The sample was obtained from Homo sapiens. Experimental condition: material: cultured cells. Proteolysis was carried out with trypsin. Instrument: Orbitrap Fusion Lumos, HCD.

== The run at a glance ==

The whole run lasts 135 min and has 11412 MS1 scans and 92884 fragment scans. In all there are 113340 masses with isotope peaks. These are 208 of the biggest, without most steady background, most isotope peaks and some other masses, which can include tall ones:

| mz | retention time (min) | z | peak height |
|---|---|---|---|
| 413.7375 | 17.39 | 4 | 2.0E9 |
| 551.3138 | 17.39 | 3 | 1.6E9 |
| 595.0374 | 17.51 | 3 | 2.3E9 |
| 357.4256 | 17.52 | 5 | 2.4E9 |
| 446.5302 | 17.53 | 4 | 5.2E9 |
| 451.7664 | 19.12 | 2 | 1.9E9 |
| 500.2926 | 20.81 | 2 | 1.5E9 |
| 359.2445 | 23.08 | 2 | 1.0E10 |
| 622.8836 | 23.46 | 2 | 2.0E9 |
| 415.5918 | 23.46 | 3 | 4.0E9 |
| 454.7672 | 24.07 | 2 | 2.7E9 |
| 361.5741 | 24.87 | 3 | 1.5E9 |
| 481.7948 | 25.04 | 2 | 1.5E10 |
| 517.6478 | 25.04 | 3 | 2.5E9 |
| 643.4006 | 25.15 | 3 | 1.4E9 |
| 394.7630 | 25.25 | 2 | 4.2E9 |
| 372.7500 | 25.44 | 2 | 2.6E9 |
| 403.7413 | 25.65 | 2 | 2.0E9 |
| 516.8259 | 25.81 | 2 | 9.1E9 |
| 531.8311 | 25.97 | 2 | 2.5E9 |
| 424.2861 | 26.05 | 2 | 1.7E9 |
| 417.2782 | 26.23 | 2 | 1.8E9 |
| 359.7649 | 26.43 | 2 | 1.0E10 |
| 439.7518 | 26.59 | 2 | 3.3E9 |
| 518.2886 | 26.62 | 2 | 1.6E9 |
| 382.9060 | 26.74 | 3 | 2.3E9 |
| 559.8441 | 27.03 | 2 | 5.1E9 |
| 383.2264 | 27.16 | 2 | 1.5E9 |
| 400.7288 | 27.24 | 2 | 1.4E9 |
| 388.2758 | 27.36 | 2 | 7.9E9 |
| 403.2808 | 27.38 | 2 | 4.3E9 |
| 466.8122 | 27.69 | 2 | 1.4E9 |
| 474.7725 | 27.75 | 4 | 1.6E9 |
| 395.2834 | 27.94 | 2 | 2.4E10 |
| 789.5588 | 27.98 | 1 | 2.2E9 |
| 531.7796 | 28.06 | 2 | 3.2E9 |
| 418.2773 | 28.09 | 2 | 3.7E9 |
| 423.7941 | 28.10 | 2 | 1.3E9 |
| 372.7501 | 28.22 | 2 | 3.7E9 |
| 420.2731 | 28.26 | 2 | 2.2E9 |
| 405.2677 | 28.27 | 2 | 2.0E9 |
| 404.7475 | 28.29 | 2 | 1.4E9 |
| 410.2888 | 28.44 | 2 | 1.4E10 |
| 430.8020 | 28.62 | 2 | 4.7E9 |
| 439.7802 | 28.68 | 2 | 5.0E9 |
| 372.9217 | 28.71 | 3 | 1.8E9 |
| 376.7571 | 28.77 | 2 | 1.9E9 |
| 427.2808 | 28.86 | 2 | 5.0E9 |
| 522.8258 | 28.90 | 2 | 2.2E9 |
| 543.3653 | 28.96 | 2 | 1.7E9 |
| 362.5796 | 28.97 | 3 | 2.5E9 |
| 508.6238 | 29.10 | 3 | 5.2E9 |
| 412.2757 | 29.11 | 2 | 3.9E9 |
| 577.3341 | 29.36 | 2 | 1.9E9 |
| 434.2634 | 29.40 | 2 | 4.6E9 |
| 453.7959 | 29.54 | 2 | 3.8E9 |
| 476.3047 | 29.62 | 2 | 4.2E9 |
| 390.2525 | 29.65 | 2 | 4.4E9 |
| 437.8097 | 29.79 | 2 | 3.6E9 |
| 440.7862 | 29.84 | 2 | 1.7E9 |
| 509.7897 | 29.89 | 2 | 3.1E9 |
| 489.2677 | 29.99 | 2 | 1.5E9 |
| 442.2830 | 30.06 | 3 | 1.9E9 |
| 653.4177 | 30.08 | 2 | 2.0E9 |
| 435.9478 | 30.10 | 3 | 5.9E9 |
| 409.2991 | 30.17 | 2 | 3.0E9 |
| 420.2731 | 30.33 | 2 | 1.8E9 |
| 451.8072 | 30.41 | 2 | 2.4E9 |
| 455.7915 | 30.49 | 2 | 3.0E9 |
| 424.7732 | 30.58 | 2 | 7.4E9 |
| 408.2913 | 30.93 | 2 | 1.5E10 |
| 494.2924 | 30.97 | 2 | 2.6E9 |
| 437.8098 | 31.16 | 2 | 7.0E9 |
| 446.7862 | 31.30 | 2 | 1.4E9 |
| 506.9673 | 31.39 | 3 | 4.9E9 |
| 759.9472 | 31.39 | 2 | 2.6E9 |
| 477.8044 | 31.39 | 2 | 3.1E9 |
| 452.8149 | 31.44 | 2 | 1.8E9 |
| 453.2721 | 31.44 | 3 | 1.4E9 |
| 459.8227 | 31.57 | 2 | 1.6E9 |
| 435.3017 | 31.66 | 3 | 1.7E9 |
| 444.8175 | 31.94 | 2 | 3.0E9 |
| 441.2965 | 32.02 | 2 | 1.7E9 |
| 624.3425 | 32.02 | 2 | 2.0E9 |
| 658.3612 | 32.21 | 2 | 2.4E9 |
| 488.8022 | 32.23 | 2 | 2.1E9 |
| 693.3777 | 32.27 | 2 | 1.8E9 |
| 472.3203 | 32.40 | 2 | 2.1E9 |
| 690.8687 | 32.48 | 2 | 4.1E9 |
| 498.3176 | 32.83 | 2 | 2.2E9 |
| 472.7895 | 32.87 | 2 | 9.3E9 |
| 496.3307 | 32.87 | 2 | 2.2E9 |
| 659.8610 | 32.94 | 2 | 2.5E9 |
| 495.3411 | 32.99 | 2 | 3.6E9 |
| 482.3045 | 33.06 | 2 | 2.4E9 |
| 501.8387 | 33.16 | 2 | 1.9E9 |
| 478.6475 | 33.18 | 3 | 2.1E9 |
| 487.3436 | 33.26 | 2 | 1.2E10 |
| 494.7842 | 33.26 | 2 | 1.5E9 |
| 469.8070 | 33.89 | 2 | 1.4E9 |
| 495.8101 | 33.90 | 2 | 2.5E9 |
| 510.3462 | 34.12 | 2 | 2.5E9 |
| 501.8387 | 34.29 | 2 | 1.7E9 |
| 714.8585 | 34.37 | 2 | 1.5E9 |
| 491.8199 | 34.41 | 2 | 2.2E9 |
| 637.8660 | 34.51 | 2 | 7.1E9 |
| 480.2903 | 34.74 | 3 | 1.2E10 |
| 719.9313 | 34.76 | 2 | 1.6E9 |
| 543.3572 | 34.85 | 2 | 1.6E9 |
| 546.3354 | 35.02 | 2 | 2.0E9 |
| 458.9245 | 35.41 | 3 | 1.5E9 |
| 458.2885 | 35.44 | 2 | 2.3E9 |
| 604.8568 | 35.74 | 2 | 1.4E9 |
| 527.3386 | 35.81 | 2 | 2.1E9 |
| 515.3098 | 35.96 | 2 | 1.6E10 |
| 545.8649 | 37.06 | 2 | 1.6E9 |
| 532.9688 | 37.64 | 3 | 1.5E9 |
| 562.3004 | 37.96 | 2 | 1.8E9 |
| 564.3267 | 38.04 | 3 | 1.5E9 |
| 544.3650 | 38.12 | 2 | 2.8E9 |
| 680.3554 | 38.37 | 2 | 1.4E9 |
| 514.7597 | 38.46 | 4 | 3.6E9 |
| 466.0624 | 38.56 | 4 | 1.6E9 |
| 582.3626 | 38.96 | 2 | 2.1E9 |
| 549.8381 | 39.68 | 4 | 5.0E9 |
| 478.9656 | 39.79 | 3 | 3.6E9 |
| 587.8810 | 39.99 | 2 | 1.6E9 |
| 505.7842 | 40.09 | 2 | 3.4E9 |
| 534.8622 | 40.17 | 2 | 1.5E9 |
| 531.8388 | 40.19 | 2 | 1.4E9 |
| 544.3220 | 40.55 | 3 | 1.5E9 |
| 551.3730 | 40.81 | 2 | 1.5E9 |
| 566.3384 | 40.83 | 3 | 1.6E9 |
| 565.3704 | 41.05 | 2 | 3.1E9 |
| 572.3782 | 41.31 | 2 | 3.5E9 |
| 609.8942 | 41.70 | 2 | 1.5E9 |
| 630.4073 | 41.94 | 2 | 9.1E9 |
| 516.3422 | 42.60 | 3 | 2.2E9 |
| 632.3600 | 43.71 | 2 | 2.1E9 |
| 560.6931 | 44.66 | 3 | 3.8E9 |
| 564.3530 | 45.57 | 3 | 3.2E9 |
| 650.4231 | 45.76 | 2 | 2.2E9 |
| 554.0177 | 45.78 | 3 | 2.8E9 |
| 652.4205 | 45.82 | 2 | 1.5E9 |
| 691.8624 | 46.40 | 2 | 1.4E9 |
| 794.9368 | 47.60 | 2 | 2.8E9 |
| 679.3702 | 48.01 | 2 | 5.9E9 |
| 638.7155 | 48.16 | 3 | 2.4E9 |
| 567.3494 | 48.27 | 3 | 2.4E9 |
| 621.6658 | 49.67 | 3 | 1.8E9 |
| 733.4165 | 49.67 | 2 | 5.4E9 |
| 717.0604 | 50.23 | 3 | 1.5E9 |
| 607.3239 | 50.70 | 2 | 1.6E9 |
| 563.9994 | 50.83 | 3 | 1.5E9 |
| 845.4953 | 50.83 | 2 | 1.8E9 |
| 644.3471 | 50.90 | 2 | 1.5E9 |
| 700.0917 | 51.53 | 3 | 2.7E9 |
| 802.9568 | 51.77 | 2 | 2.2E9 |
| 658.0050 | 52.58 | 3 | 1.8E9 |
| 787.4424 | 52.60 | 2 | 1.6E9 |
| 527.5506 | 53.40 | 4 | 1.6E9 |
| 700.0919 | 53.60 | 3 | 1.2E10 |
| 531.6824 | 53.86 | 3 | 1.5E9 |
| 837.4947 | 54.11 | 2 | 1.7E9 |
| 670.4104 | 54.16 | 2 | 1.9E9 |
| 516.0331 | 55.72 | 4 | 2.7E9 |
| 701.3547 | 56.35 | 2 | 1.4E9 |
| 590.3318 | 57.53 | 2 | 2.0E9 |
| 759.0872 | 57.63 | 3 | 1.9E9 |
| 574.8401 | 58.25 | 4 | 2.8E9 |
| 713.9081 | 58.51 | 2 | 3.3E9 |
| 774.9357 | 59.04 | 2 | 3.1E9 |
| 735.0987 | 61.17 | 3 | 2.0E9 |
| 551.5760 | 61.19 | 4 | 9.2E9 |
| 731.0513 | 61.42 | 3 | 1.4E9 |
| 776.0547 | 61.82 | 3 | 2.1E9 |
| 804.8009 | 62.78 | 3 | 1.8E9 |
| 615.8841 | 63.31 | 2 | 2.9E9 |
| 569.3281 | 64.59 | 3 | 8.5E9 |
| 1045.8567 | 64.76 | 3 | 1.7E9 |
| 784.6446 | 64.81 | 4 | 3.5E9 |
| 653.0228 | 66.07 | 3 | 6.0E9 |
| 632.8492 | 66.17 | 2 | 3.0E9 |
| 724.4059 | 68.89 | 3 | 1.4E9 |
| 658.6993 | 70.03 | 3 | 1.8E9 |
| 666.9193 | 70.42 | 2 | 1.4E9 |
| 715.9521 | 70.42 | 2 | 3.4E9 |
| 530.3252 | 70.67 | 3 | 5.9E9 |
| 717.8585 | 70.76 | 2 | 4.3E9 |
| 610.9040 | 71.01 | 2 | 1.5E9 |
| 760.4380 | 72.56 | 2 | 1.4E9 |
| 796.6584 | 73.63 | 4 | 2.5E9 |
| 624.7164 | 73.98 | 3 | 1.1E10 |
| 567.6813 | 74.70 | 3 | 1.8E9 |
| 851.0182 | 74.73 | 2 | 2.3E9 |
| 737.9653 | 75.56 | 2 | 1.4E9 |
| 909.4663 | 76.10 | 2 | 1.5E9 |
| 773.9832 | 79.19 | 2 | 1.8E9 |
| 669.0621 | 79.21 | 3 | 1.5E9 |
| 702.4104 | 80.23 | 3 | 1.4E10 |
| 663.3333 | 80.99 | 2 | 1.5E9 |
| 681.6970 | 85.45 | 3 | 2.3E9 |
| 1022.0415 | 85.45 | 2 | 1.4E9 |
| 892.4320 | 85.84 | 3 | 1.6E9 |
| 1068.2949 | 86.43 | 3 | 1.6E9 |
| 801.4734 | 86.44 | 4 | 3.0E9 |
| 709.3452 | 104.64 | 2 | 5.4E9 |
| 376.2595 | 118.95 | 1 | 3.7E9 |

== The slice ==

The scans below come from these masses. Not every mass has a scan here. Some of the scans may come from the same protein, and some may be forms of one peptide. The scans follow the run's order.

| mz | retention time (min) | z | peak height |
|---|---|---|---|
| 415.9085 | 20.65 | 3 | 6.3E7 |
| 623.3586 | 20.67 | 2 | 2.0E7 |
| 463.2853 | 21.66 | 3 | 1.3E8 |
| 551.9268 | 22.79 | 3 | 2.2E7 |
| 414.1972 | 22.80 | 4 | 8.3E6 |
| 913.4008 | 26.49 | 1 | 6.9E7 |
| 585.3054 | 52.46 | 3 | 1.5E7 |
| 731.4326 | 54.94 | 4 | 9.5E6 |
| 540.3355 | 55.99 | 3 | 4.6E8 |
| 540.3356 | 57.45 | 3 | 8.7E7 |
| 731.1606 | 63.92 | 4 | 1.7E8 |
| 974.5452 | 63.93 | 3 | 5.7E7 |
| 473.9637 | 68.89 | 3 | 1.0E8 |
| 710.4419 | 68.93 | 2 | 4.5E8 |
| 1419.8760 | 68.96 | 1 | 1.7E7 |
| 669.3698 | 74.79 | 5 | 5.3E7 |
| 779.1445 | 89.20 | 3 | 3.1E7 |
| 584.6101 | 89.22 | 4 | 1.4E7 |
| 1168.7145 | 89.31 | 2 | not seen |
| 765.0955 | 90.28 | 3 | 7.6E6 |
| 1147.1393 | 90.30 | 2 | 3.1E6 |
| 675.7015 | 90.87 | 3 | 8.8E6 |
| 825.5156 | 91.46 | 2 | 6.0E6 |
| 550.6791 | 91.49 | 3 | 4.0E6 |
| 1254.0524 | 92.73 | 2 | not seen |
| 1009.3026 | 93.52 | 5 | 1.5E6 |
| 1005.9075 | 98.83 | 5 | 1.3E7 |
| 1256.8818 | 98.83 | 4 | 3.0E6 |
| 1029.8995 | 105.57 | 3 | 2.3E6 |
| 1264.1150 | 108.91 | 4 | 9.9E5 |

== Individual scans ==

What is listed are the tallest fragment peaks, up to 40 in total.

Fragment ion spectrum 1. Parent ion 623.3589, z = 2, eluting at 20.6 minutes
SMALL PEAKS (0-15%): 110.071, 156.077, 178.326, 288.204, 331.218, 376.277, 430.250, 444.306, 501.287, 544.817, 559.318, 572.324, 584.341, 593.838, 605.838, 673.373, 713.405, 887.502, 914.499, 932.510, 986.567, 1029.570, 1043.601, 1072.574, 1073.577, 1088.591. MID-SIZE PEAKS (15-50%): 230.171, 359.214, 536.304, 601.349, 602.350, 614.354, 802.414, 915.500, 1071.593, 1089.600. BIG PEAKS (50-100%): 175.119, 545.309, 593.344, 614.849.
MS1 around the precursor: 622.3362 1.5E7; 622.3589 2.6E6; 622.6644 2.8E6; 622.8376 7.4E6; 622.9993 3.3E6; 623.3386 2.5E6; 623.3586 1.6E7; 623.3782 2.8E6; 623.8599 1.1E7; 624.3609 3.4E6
Explained peaks: 175.119: y1; 331.218: y2; 444.306: y3; 887.502: y8; 359.214: b1; 430.250: b2; 501.287: b3; 572.324: b4; 673.373: b5; 802.414: b6; 915.500: b7; 1071.593: b8; 536.304: b8^2; 1043.601: a8; 614.354: precursor-H2O^2; 614.849: precursor-NH3^2; 230.171: tag ion
Candidates:
#1 [+229.1629]-EAAATEIRR	99%
Source protein: C-terminal-binding protein 2 (CTBP2, P56545)

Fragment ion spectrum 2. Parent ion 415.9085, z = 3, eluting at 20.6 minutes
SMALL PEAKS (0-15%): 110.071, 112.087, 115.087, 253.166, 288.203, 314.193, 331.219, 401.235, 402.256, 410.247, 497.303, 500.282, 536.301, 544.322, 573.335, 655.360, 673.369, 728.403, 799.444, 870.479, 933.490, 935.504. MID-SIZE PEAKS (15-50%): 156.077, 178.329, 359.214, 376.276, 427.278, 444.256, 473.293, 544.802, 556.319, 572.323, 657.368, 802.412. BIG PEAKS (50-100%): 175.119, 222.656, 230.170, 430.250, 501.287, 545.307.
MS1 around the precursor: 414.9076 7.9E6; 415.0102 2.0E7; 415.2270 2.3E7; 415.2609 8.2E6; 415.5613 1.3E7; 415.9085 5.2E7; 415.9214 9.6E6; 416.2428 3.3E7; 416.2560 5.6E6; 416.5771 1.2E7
The same neutral mass as scan 1, at another charge and at about the same time. The peaks in common include scan 1's b2, b3, b4, b5, b6, b8^2, y1 and y2.
Explained peaks: 175.119: y1; 331.219: y2; 222.656: y3^2; 444.256: y8^2; 359.214: b1; 430.250: b2; 501.287: b3; 572.323: b4; 673.369: b5; 802.412: b6; 536.301: b8^2; 314.193: y2-NH3; 427.278: y3-NH3; 556.319: y4-NH3; 657.368: y5-NH3; 728.403: y6-NH3; 799.444: y7-NH3; 870.479: y8-NH3; 655.360: b5-H2O; 402.256: a2; 473.293: a3; 500.282: int. TEIR; 112.087: imm(R-NH3); 230.170: tag ion
Candidates:
#1 [+229.1629]-EAAATEIRR	99%
Source protein: C-terminal-binding protein 2 (CTBP2, P56545)

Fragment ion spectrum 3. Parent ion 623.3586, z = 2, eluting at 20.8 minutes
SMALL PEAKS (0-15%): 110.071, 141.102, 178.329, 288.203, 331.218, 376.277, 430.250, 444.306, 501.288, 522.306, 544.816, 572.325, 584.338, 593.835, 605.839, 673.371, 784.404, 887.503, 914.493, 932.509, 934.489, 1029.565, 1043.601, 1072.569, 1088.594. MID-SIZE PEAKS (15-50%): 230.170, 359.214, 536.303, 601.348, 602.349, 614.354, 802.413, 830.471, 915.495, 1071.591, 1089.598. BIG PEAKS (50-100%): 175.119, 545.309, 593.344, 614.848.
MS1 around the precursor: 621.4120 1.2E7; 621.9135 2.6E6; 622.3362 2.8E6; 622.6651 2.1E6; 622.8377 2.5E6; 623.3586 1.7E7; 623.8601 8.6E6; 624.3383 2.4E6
The same precursor as scan 1 and at about the same time. The peaks in common include that scan's b6, b7, b8, b8^2, y1, y2, y3 and y8.
Explained peaks: 175.119: y1; 331.218: y2; 444.306: y3; 887.503: y8; 359.214: b1; 430.250: b2; 501.288: b3; 572.325: b4; 673.371: b5; 802.413: b6; 915.495: b7; 1071.591: b8; 536.303: b8^2; 784.404: b6-H2O; 1043.601: a8; 614.354: precursor-H2O^2; 614.848: precursor-NH3^2; 230.170: tag ion
Candidates:
#1 [+229.1629]-EAAATEIRR	99%
Source protein: C-terminal-binding protein 2 (CTBP2, P56545)

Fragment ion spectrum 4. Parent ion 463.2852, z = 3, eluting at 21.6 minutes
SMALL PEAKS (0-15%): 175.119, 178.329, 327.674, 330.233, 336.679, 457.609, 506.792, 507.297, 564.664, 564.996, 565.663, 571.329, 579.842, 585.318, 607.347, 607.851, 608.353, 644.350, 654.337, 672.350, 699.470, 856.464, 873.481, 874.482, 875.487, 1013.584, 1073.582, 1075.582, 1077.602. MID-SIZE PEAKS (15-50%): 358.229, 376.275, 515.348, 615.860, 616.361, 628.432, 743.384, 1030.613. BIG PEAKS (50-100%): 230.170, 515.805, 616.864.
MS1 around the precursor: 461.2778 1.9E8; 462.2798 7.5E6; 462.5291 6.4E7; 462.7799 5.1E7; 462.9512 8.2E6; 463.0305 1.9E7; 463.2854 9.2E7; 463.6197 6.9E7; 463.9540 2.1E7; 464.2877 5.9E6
Explained peaks: 376.275: y1; 1030.613: y7; 515.805: y7^2; 358.229: b1; 585.318: b3; 672.350: b4; 743.384: b5; 856.464: b6; 506.792: b7^2; 515.348: y2-NH3; 628.432: y3-NH3; 699.470: y4-NH3; 1013.584: y7-NH3; 507.297: y7-NH3^2; 654.337: b4-H2O; 330.233: a1; 644.350: a4; 457.609: precursor-NH3^3; 230.170: tag ion
Candidates:
#1 [+229.1629]-QP[+15.9949]NSAIRK[+229.1629]	75%
Source protein: Small ribosomal subunit protein uS12 (RPS23, P62266), if the peptide is right

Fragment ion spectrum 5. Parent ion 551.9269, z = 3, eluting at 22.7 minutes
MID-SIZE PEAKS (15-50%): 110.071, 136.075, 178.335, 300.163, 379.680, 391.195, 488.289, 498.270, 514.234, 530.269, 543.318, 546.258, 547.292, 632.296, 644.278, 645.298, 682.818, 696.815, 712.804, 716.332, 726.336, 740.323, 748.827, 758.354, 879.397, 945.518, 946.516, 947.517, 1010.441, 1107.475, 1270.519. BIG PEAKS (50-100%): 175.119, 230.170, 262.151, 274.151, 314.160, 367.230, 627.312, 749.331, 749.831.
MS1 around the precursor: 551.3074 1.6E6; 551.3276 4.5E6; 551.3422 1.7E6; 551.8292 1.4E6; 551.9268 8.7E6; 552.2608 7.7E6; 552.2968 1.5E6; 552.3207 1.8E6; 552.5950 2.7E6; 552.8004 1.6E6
Explained peaks: 175.119: y1; 262.151: y2; 391.195: y3; 547.292: y4; 274.151: y4^2; 514.234: y8^2; 644.278: y10^2; 367.230: b1; 498.270: b2; 627.312: b3; 314.160: b3^2; 758.354: b4; 379.680: b4^2; 1107.475: b7; 632.296: b8^2; 696.815: b9^2; 740.323: b10^2; 530.269: y4-NH3; 645.298: y5-NH3; 716.332: y6-NH3; 879.397: y7-NH3; 1010.441: y8-NH3; 1270.519: y10-NH3; 546.258: precursor-NH3^3; 110.071: imm(H); 136.075: imm(Y); 230.170: tag ion
Candidates:
#1 [+229.1629]-HMEMYADRESR	99%
Source protein: Acetyl-CoA carboxylase 1 (ACACA, Q13085)

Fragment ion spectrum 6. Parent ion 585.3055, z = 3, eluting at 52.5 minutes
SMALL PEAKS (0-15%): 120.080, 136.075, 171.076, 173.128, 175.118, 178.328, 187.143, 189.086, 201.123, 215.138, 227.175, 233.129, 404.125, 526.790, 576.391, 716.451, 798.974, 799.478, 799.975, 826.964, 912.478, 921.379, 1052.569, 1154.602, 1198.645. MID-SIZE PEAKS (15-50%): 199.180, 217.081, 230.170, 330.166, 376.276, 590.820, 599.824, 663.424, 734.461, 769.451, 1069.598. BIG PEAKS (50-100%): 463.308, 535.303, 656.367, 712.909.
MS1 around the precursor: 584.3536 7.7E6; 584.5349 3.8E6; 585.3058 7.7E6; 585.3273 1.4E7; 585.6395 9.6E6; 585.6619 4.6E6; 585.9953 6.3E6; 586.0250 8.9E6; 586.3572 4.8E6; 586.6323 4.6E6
Explained peaks: 376.276: y1; 463.308: y2; 576.391: y3; 663.424: y4; 734.461: y5; 215.138: b2; 921.379: b8; 716.451: y5-H2O; 187.143: a2; 404.125: int. C[+57.0215]NE; 230.170: tag ion
Candidates:
#1 LTTAMC[+57.0215]NEVASLSK[+229.1629]	99%
Source protein: Protein NOXP20 (FAM114A1, Q8IWE2)

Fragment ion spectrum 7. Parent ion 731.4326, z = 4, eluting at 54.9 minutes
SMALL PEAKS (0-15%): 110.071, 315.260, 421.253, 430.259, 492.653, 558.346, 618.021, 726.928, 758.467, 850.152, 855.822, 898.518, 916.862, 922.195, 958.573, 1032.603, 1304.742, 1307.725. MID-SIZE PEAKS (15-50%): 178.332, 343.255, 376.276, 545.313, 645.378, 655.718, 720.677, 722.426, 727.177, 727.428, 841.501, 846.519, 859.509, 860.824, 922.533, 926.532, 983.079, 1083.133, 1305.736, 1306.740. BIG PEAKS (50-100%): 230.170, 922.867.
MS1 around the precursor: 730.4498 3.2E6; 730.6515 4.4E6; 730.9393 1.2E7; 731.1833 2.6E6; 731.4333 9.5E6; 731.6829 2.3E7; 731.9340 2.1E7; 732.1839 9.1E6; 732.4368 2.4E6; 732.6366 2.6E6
Explained peaks: 376.276: y1; 492.653: y6^3; 846.519: y8^2; 926.532: y9^2; 618.021: y9^3; 983.079: y10^2; 655.718: y10^3; 1032.603: y11^2; 1083.133: y12^2; 722.426: y12^3; 860.824: y16^3; 343.255: b1; 558.346: b3; 645.378: b4; 758.467: b5; 859.509: b6; 958.573: b7; 841.501: b6-H2O; 315.260: a1; 726.928: precursor-H2O^4; 727.177: precursor-NH3^4; 230.170: tag ion; 727.428: precursor-NH3^4+i
Candidates:
#1 [+229.1629]-ITNSLTVLC[+57.0215]SEK[+229.1629]QK[+229.1629]QEK[+229.1629]	99%
Source protein: Eukaryotic translation initiation factor 3 subunit J (EIF3J, O75822)

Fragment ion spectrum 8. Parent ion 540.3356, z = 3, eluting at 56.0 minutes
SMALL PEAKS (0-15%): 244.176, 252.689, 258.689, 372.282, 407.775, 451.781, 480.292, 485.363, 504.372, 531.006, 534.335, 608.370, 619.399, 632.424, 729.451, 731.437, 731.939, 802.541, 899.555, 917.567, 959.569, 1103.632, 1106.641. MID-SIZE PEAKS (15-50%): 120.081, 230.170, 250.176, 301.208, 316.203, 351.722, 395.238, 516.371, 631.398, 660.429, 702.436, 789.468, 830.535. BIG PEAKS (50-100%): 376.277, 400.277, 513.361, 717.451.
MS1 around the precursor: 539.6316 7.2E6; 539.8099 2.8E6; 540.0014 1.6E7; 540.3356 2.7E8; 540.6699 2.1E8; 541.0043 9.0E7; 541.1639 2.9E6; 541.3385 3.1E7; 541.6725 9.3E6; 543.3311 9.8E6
Explained peaks: 376.277: y1; 789.468: y5; 395.238: y5^2; 451.781: y6^2; 717.451: b4; 830.535: b5; 802.541: a5; 534.335: precursor-H2O^3; 120.081: imm(F); 230.170: tag ion
Candidates:
#1 [+229.1629]-FQLVLDVAQK[+229.1629]	40%
Source protein: GRAM domain-containing protein 4 (GRAMD4, Q6IC98), if the peptide is right

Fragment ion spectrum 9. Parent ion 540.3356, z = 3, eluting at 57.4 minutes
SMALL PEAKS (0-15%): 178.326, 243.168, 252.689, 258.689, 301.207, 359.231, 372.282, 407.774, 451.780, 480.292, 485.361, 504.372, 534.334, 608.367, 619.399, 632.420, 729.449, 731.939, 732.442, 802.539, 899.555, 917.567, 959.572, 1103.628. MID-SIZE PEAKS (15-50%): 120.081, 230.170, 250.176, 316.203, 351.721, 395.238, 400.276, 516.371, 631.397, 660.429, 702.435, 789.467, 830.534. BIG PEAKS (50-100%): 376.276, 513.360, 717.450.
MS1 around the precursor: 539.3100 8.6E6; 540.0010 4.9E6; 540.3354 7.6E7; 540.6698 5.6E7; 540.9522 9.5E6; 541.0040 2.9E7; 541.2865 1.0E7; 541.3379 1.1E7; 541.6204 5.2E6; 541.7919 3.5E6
Explained peaks: 376.276: y1; 789.467: y5; 395.238: y5^2; 451.780: y6^2; 717.450: b4; 830.534: b5; 802.539: a5; 534.334: precursor-H2O^3; 120.081: imm(F); 230.170: tag ion
Candidates:
#1 [+229.1629]-FQLVLDVAQK[+229.1629]	85%
Source protein: GRAM domain-containing protein 4 (GRAMD4, Q6IC98)

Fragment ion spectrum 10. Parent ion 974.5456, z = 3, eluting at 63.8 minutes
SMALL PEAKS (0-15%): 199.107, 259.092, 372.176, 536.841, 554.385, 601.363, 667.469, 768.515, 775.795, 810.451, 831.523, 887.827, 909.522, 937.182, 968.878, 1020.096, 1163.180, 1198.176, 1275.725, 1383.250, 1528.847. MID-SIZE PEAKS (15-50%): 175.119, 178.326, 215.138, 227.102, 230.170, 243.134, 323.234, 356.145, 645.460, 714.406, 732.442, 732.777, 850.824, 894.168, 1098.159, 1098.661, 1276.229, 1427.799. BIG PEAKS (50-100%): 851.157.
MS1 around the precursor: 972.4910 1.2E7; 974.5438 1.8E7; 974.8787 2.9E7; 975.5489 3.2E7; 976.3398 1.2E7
Explained peaks: 175.119: y1; 645.460: y3; 323.234: y3^2; 831.523: y5; 536.841: y7^2; 601.363: y8^2; 1427.799: y10; 714.406: y10^2; 1528.847: y11; 1098.159: y15^2; 1275.725: y18^2; 850.824: y18^3; 243.134: b2; 372.176: b3; 215.138: a2; 356.145: int. EEP; 554.385: int. PK[+229.1629]V; 667.469: int. PK[+229.1629]VL; 768.515: int. PK[+229.1629]VLT; 810.451: int. PEEPK[+229.1629]; 909.522: int. PEEPK[+229.1629]V; 230.170: tag ion; 851.157: y18^3+i; 1098.661: y15^2+i; 1276.229: y18^2+i
Candidates:
#1 LEEPEEPK[+229.1629]VLTPEEQLADK[+229.1629]LR	99%
Source protein: Eukaryotic translation initiation factor 3 subunit J (EIF3J, O75822)

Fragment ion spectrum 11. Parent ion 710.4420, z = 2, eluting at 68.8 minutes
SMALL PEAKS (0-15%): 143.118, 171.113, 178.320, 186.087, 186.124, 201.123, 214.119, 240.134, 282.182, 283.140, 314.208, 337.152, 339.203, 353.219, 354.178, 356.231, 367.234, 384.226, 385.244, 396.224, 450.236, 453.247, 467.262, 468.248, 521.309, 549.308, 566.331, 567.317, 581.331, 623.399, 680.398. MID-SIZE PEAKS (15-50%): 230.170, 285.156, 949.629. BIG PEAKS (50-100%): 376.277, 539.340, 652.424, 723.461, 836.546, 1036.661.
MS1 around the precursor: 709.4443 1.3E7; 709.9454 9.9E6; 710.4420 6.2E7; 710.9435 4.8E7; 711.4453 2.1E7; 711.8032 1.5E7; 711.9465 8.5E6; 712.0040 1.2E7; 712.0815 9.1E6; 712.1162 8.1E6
Explained peaks: 376.277: y1; 539.340: y2; 652.424: y3; 723.461: y4; 836.546: y5; 949.629: y6; 1036.661: y7; 171.113: b2; 285.156: b3; 384.226: b4; 453.247: b5-H2O; 566.331: b6-H2O; 567.317: b6-NH3; 680.398: b7-NH3; 143.118: a2; 356.231: a4; 186.087: int. AN; 186.124: int. NV-CO; 201.123: int. SL; 214.119: int. NV; 314.208: int. SLL; 385.244: int. SLLA; 230.170: tag ion
Candidates:
#1 VANVSLLALYK[+229.1629]	99%
Source protein: Small ribosomal subunit protein uS12 (RPS23, P62266)

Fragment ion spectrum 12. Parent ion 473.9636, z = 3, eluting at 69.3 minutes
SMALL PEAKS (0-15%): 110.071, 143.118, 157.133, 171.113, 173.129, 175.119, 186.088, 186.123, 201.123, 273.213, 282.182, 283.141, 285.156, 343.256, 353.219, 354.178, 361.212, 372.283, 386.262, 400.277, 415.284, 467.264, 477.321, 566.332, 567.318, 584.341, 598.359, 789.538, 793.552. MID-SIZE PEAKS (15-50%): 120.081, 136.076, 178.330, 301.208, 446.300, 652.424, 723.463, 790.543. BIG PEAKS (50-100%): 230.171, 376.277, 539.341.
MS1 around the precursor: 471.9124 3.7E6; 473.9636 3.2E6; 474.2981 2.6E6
Same neutral mass as scan 11, in a different charge state. Recurring here: that scan's b2, b3, y1, y2, y3 and y4.
Explained peaks: 376.277: y1; 539.341: y2; 652.424: y3; 723.463: y4; 171.113: b2; 285.156: b3; 584.341: b6; 566.332: b6-H2O; 567.318: b6-NH3; 143.118: a2; 173.129: int. SL-CO; 186.088: int. AN; 201.123: int. SL; 136.076: imm(Y); 230.171: tag ion
Candidates:
#1 VANVSLLALYK[+229.1629]	99%
Source protein: Small ribosomal subunit protein uS12 (RPS23, P62266)

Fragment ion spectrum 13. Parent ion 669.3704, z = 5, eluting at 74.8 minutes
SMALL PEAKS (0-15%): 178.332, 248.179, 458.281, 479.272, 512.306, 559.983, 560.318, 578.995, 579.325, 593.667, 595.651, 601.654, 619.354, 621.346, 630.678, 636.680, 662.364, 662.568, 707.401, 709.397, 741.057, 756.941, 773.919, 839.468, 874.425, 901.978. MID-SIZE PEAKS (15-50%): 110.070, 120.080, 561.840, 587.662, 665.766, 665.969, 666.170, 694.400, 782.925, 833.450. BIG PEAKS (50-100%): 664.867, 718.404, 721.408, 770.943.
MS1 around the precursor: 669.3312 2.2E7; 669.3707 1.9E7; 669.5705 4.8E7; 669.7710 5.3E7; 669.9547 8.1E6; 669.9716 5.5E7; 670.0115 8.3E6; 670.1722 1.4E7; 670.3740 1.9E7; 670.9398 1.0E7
Explained peaks: 512.306: y9^2; 561.840: y10^2; 619.354: y11^2; 718.404: y13^2; 479.272: y13^3; 782.925: y14^2; 833.450: y15^2; 901.978: y16^2; 601.654: y16^3; 458.281: b2; 664.867: b9^2; 721.408: b10^2; 770.943: b11^2; 839.468: b12^2; 559.983: b12^3; 593.667: b13^3; 636.680: b14^3; 741.057: b17^3; 694.400: y6-NH3; 709.397: y13-H2O^2; 773.919: y14-H2O^2; 665.766: precursor-H2O^5; 665.969: precursor-NH3^5; 110.070: imm(H); 560.318: b12^3+i; 666.170: precursor-NH3^5+i
Candidates:
#1 [+229.1629]-LDLERETIELVHTEPTDVAQLPSRVPR	90%
Source protein: Twinfilin-2 (TWF2, Q6IBS0)

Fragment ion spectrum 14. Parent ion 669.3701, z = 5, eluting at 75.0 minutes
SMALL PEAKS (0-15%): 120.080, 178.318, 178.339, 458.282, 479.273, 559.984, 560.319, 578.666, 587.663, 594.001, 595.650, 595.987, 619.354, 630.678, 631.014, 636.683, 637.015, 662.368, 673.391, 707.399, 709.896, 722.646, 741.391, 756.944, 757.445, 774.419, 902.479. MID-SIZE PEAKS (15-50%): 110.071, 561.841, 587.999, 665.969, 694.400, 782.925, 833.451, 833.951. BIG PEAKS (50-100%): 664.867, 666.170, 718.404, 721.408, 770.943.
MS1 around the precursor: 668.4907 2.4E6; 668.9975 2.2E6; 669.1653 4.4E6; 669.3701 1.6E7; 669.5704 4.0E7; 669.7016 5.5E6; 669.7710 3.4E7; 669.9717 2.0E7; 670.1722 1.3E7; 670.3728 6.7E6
The same precursor as scan 13 and at about the same time. The peaks in common include scan 13's b12^3, b14^3, y10^2, y11^2, y13^2, y13^3, y14^2 and y15^2.
Explained peaks: 561.841: y10^2; 619.354: y11^2; 718.404: y13^2; 479.273: y13^3; 782.925: y14^2; 833.451: y15^2; 458.282: b2; 664.867: b9^2; 721.408: b10^2; 770.943: b11^2; 559.984: b12^3; 636.683: b14^3; 694.400: y6-NH3; 709.896: y13-NH3^2; 774.419: y14-NH3^2; 665.969: precursor-NH3^5; 110.071: imm(H); 560.319: b12^3+i; 637.015: b14^3+i; 666.170: precursor-NH3^5+i; 833.951: y15^2+i
Candidates:
#1 [+229.1629]-LDLERETIELVHTEPTDVAQLPSRVPR	90%
Source protein: Twinfilin-2 (TWF2, Q6IBS0)

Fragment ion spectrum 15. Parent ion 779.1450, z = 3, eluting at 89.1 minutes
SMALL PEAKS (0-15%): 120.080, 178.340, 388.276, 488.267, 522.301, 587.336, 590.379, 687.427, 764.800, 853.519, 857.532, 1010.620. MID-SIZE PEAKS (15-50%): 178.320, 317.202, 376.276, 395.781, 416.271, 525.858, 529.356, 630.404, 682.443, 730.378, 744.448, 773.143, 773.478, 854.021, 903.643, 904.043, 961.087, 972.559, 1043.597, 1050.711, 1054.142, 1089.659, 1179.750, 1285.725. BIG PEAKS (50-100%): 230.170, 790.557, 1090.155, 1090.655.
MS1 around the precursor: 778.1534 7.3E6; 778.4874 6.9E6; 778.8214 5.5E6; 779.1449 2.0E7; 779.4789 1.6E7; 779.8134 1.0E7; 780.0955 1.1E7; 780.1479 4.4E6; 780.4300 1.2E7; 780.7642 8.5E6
Explained peaks: 376.276: y1; 790.557: y3; 395.781: y3^2; 903.643: y4; 1050.711: y5; 525.858: y5^2; 1179.750: y6; 590.379: y6^2; 682.443: y8^2; 853.519: y12^2; 904.043: y13^2; 317.202: b1; 416.271: b2; 529.356: b3; 630.404: b4; 687.427: b5; 744.448: b6; 857.532: b7; 972.559: b8; 1043.597: b9; 1285.725: b11; 388.276: a2; 773.143: precursor-H2O^3; 773.478: precursor-NH3^3; 120.080: imm(F); 230.170: tag ion; 854.021: y12^2+i
Candidates:
#1 [+229.1629]-SVLTGGLDALEFIGK[+229.1629]K[+229.1629]	99%
Source protein: Protein NOXP20 (FAM114A1, Q8IWE2)

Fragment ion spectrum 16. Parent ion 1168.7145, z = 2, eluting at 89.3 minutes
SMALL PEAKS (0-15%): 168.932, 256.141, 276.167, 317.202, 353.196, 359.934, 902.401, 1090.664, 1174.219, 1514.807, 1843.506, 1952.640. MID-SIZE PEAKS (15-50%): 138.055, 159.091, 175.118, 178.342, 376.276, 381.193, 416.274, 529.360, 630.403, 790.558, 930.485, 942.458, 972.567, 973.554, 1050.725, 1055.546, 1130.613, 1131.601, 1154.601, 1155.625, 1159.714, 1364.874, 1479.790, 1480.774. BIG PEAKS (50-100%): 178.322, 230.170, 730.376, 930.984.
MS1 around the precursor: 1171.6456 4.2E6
Explained peaks: 376.276: y1; 790.558: y3; 1050.725: y5; 317.202: b1; 416.274: b2; 529.360: b3; 630.403: b4; 972.567: b8; 1159.714: precursor-NH3^2; 230.170: tag ion
Candidates:
#1 [+229.1629]-SVLTGGLDALEFIGK[+229.1629]K[+229.1629] picked at isotope +1	99%
Source protein: Protein NOXP20 (FAM114A1, Q8IWE2)

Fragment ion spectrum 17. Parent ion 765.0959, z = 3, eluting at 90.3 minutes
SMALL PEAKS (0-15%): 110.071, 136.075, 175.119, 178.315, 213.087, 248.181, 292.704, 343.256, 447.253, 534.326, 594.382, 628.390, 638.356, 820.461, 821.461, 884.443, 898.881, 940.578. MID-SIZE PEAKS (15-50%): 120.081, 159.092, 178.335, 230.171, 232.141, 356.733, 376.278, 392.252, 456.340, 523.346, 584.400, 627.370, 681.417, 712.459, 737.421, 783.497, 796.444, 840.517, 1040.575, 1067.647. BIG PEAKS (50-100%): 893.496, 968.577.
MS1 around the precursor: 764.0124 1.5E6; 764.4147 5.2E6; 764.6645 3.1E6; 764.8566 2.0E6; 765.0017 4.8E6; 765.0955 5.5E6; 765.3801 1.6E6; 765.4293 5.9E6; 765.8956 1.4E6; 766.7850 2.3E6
Explained peaks: 376.278: y1; 523.346: y2; 594.382: y3; 681.417: y4; 796.444: y5; 893.496: y6; 447.253: y6^2; 1040.575: y7; 343.256: b1; 456.340: b2; 584.400: b3; 712.459: b4; 783.497: b5; 840.517: b6; 968.577: b7; 1067.647: b8; 940.578: a7; 213.087: int. PD; 120.081: imm(F); 159.092: imm(W); 230.171: tag ion
Candidates:
#1 [+229.1629]-IIQQAGQVWFPDSAFK[+229.1629]	99%
Source protein: Acetyl-CoA carboxylase 1 (ACACA, Q13085)

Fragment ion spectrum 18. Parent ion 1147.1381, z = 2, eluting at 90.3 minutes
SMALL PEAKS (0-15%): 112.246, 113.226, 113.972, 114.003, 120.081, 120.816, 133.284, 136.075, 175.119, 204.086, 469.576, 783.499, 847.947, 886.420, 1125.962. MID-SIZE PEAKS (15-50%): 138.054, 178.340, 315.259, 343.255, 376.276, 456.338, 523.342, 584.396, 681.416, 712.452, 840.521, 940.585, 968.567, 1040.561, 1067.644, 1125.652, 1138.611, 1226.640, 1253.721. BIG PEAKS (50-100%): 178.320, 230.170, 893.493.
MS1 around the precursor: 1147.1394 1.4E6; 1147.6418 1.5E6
The same neutral mass as scan 17, in a different charge state and at about the same time. The peaks in common include that scan's b6, b7, b8, y1, y2, y4, y6 and y7.
Explained peaks: 376.276: y1; 523.342: y2; 681.416: y4; 893.493: y6; 1040.561: y7; 1226.640: y8; 343.255: b1; 456.338: b2; 584.396: b3; 712.452: b4; 783.499: b5; 840.521: b6; 968.567: b7; 1067.644: b8; 1253.721: b9; 315.259: a1; 1138.611: precursor-NH3^2; 120.081: imm(F); 230.170: tag ion
Candidates:
#1 [+229.1629]-IIQQAGQVWFPDSAFK[+229.1629]	99%
Source protein: Acetyl-CoA carboxylase 1 (ACACA, Q13085)

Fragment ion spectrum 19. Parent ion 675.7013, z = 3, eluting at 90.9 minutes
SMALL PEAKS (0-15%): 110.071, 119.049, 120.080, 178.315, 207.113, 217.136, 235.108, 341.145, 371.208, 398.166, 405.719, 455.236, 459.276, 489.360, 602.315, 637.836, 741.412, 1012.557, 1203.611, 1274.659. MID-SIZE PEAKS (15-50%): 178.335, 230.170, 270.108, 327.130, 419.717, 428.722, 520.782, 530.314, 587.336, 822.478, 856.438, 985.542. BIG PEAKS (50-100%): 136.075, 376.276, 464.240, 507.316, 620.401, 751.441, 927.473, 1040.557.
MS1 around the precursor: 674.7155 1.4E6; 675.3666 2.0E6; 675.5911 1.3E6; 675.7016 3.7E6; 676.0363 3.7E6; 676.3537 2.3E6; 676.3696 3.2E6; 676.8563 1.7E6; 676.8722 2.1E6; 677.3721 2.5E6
Explained peaks: 376.276: y1; 507.316: y2; 620.401: y3; 751.441: y4; 822.478: y5; 985.542: y6; 459.276: b3; 530.314: b4; 587.336: b5; 741.412: b7; 856.438: b8; 927.473: b9; 1040.557: b10; 1203.611: b11; 1274.659: b12; 1012.557: a10; 207.113: int. YA-CO; 235.108: int. YA; 270.108: int. PGD; 327.130: int. GPGD; 341.145: int. PGDA; 136.075: imm(Y); 230.170: tag ion
Candidates:
#1 [+229.1629]-AGTAGPGDALYAMLMK[+229.1629]	99%
Source protein: Tumor necrosis factor receptor superfamily member 10A (TNFRSF10A, O00220)

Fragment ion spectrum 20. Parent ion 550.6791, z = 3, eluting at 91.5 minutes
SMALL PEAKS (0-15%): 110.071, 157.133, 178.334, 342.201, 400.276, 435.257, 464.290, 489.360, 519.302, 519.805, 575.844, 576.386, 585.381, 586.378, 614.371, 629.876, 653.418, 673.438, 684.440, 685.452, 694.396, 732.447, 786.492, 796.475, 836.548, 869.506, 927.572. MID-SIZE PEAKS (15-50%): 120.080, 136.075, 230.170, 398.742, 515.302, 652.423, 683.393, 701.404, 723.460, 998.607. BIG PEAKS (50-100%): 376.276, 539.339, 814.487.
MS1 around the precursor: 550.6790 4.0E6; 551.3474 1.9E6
Compared with scan 11, this peptide measures about 230.15 Da heavier. Shared peaks include scan 11's y1, y2, y3, y4 and y5. Moved by the same mass: scan 11's b3 to 515.302, b4 to 614.371.
Explained peaks: 376.276: y1; 539.339: y2; 652.423: y3; 723.460: y4; 836.548: y5; 400.276: b2; 515.302: b3; 614.371: b4; 701.404: b5; 814.487: b6; 927.572: b7; 998.607: b8; 683.393: b5-H2O; 796.475: b6-H2O; 586.378: a4; 786.492: a6; 136.075: imm(Y); 230.170: tag ion
Candidates:
#1 [+229.1629]-VAN[+0.9840]VSLLALYK[+229.1629]	99%
Source protein: Small ribosomal subunit protein uS12 (RPS23, P62266)

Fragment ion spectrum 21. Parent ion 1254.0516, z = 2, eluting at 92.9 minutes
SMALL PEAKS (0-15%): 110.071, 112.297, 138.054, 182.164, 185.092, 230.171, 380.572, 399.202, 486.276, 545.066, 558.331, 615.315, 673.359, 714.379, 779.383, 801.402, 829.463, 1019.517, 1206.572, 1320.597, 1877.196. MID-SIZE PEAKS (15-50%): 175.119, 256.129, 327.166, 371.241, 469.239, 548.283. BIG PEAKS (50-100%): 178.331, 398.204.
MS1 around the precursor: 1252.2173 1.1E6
Explained peaks: 175.119: y1; 371.241: y3; 615.315: y5; 714.379: y6; 1019.517: y9; 1320.597: y12; 185.092: b2; 256.129: b3; 327.166: b4; 398.204: b5; 469.239: b6
Candidates:
#1 [+42.0106]-AAAAAAAGDSDSWDADAFSVEDPVR	99%
Source protein: Eukaryotic translation initiation factor 3 subunit J (EIF3J, O75822)

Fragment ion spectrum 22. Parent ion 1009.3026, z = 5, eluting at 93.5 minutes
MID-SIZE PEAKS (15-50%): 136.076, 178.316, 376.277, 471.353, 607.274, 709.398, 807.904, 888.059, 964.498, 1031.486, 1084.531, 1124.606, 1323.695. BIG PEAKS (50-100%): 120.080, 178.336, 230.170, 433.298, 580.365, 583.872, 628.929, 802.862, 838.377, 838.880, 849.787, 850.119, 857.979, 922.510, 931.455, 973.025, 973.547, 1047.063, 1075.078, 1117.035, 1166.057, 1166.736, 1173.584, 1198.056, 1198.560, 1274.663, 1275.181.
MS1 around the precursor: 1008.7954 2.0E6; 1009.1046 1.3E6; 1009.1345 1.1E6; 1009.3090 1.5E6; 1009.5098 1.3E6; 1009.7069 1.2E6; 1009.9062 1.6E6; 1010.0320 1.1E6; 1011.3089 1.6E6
Explained peaks: 376.277: y1; 433.298: y2; 580.365: y3; 709.398: y4; 807.904: y12^2; 1031.486: y16^2; 1198.056: y19^2; 931.455: b6; 1173.584: b8; 857.979: b11^2; 922.510: b12^2; 973.025: b13^2; 1075.078: b15^2; 1124.606: b16^2; 1274.663: b19^2; 1166.057: y19-CH4SO^2; 120.080: imm(F); 136.076: imm(Y); 230.170: tag ion; 1198.560: y19^2+i
Candidates:
#1 [+229.1629]-LQEESDLELAK[+229.1629]ETFGVN[+0.9840]NAVYGIDAM[+15.9949]NPSSRDDFTEFGK[+229.1629] picked at isotope +1	45%
#2 [+229.1629]-LQEESDLELAK[+229.1629]ETFGVNN[+0.9840]AVYGIDAM[+15.9949]NPSSRDDFTEFGK[+229.1629] picked at isotope +1	30%
#3 [+229.1629]-LQEESDLELAK[+229.1629]ETFGVNNAVYGIDAM[+15.9949]N[+0.9840]PSSRDDFTEFGK[+229.1629] picked at isotope +1	10%
Source protein: Eukaryotic translation initiation factor 3 subunit J (EIF3J, O75822)

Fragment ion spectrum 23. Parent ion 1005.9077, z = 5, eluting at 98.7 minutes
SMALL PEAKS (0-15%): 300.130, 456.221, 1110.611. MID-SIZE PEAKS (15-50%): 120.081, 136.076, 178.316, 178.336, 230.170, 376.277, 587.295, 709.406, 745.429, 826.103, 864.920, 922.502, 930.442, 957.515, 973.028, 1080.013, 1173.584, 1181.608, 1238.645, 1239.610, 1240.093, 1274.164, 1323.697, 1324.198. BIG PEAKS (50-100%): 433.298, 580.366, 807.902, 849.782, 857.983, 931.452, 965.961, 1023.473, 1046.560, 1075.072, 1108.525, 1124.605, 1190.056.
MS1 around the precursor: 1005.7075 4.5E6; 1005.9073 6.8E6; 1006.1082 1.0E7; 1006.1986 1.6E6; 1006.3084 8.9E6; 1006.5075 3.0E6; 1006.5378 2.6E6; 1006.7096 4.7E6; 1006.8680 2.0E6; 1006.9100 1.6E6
Explained peaks: 376.277: y1; 433.298: y2; 580.366: y3; 709.406: y4; 957.515: y6; 807.902: y12^2; 864.920: y13^2; 930.442: y14^2; 965.961: y15^2; 1023.473: y16^2; 1080.013: y17^2; 1108.525: y18^2; 1190.056: y19^2; 931.452: b6; 1173.584: b8; 857.983: b11^2; 922.502: b12^2; 973.028: b13^2; 1046.560: b14^2; 1075.072: b15^2; 1124.605: b16^2; 1238.645: b18^2; 1274.164: b19^2; 1323.697: b20^2; 300.130: int. NNA; 120.081: imm(F); 136.076: imm(Y); 230.170: tag ion; 1324.198: b20^2+i
Candidates:
#1 [+229.1629]-LQEESDLELAK[+229.1629]ETFGVNNAVYGIDAMNPSSRDDFTEFGK[+229.1629] picked at isotope +1	99%
Source protein: Eukaryotic translation initiation factor 3 subunit J (EIF3J, O75822)

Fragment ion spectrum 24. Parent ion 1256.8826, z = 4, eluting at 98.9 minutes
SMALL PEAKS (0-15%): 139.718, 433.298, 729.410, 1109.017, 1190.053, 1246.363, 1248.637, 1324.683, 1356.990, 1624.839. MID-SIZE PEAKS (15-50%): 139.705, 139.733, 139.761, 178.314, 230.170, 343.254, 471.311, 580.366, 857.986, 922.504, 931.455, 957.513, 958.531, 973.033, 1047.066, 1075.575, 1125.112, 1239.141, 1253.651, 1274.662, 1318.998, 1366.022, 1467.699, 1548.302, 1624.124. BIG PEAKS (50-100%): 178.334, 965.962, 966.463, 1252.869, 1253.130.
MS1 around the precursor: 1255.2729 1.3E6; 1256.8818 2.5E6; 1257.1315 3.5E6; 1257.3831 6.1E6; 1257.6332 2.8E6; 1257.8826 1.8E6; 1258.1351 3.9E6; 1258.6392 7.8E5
Explained peaks: 433.298: y2; 580.366: y3; 957.513: y6; 965.962: y15^2; 1190.053: y19^2; 343.254: b1; 471.311: b2; 729.410: b4; 931.455: b6; 857.986: b11^2; 922.504: b12^2; 973.033: b13^2; 230.170: tag ion; 966.463: y15^2+i
Candidates:
#1 [+229.1629]-LQEESDLELAK[+229.1629]ETFGVNNAVYGIDAMNPSSRDDFTEFGK[+229.1629]	90%
Source protein: Eukaryotic translation initiation factor 3 subunit J (EIF3J, O75822)

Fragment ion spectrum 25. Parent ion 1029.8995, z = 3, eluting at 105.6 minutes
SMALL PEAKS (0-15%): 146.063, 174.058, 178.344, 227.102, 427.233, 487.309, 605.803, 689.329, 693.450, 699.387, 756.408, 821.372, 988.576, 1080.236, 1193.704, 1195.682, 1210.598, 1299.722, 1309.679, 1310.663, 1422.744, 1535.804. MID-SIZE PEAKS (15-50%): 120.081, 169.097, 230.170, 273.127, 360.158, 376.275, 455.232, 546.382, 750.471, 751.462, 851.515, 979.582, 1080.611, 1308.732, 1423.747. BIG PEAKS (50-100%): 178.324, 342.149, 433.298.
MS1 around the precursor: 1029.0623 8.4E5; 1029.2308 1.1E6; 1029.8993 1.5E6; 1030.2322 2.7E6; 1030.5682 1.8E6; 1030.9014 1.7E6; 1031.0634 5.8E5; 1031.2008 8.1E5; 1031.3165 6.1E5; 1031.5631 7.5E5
Explained peaks: 376.275: y1; 433.298: y2; 546.382: y3; 693.450: y4; 750.471: y5; 851.515: y6; 979.582: y8; 1080.611: y9; 1193.704: y10; 174.058: b1; 273.127: b2; 360.158: b3; 1299.722: y20-NH3^2; 342.149: b3-H2O; 455.232: b4-H2O; 146.063: a1; 227.102: int. PE; 120.081: imm(F); 230.170: tag ion
Candidates:
#1 [+42.0106]-MVSIPEYYEGK[+229.1629]NVLLTGATGFLGK[+229.1629]	99%
Source protein: Fatty acyl-CoA reductase 1 (FAR1, Q8WVX9)

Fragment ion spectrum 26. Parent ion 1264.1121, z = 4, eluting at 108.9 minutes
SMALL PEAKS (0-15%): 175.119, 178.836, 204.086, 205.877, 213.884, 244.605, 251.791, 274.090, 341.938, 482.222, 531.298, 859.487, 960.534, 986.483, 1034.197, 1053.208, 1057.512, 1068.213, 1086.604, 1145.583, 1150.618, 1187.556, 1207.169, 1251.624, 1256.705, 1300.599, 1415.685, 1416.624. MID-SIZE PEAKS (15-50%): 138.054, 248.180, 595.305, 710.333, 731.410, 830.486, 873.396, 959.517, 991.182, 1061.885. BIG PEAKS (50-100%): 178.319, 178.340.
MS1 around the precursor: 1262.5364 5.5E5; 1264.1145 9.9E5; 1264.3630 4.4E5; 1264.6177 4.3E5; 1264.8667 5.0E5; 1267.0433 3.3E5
Explained peaks: -
Candidates: no peptide assigned

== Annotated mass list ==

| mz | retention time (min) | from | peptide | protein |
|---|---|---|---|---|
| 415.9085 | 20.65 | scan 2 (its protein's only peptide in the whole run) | [+229.1629]-EAAATEIRR | CTBP2 (rests on one peptide) |
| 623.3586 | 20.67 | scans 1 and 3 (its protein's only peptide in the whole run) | [+229.1629]-EAAATEIRR | CTBP2 (rests on one peptide) |
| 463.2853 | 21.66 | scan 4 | [+229.1629]-QP[+15.9949]NSAIRK[+229.1629] (uncertain) | RPS23, if the peptide is right |
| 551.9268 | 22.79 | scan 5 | [+229.1629]-HMEMYADRESR | ACACA |
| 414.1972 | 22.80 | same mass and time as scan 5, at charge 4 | [+229.1629]-HMEMYADRESR | ACACA |
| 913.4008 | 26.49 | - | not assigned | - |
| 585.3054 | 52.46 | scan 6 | LTTAMC[+57.0215]NEVASLSK[+229.1629] | FAM114A1 |
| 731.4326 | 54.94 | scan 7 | [+229.1629]-ITNSLTVLC[+57.0215]SEK[+229.1629]QK[+229.1629]QEK[+229.1629] | EIF3J |
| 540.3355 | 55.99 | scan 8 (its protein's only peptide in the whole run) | [+229.1629]-FQLVLDVAQK[+229.1629] (only a guess) | GRAMD4, if the peptide is right (rests on one peptide) |
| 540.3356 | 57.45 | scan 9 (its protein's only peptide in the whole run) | [+229.1629]-FQLVLDVAQK[+229.1629] | GRAMD4 (rests on one peptide) |
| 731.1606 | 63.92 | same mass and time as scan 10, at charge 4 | LEEPEEPK[+229.1629]VLTPEEQLADK[+229.1629]LR | EIF3J |
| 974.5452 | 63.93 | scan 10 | LEEPEEPK[+229.1629]VLTPEEQLADK[+229.1629]LR | EIF3J |
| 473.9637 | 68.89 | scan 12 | VANVSLLALYK[+229.1629] | RPS23 |
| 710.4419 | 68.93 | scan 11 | VANVSLLALYK[+229.1629] | RPS23 |
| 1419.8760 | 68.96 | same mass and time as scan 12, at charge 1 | VANVSLLALYK[+229.1629] | RPS23 |
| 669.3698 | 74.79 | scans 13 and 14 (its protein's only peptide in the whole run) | [+229.1629]-LDLERETIELVHTEPTDVAQLPSRVPR | TWF2 (rests on one peptide) |
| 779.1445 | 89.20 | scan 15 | [+229.1629]-SVLTGGLDALEFIGK[+229.1629]K[+229.1629] | FAM114A1 |
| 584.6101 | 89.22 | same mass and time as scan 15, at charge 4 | [+229.1629]-SVLTGGLDALEFIGK[+229.1629]K[+229.1629] | FAM114A1 |
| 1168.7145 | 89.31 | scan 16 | [+229.1629]-SVLTGGLDALEFIGK[+229.1629]K[+229.1629] picked at isotope +1 | FAM114A1 |
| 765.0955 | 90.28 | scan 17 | [+229.1629]-IIQQAGQVWFPDSAFK[+229.1629] | ACACA |
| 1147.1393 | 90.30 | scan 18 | [+229.1629]-IIQQAGQVWFPDSAFK[+229.1629] | ACACA |
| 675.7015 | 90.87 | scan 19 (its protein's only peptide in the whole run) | [+229.1629]-AGTAGPGDALYAMLMK[+229.1629] | TNFRSF10A (rests on one peptide) |
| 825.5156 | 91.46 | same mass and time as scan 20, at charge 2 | [+229.1629]-VAN[+0.9840]VSLLALYK[+229.1629] | RPS23 |
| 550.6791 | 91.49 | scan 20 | [+229.1629]-VAN[+0.9840]VSLLALYK[+229.1629] | RPS23 |
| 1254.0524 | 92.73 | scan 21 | [+42.0106]-AAAAAAAGDSDSWDADAFSVEDPVR | EIF3J |
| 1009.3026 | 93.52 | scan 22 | [+229.1629]-LQEESDLELAK[+229.1629]ETFGVN[+0.9840]NAVYGIDAM[+15.9949]NPSSRDDFTEFGK[+229.1629] picked at isotope +1 (uncertain) | EIF3J |
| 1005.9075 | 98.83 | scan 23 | [+229.1629]-LQEESDLELAK[+229.1629]ETFGVNNAVYGIDAMNPSSRDDFTEFGK[+229.1629] picked at isotope +1 | EIF3J |
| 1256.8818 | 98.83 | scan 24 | [+229.1629]-LQEESDLELAK[+229.1629]ETFGVNNAVYGIDAMNPSSRDDFTEFGK[+229.1629] | EIF3J |
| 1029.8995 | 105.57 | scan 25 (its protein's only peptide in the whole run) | [+42.0106]-MVSIPEYYEGK[+229.1629]NVLLTGATGFLGK[+229.1629] | FAR1 (rests on one peptide) |
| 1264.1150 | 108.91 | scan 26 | not assigned | - |

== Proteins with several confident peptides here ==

- Scans 5, 17 and 18: 2 peptides of Acetyl-CoA carboxylase 1 (ACACA, Q13085). These scans cover residues 2010-2025 and 2104-2114 of its 2346 residues.
- Scans 6, 15 and 16: 2 peptides of Protein NOXP20 (FAM114A1, Q8IWE2). These scans cover residues 222-237 and 489-502 of its 563 residues.
- Scans 7, 10, 21, 22, 23 and 24: 4 peptides of Eukaryotic translation initiation factor 3 subunit J (EIF3J, O75822). These scans cover residues 2-26, 99-119, 123-161 and 199-215 of its 258 residues.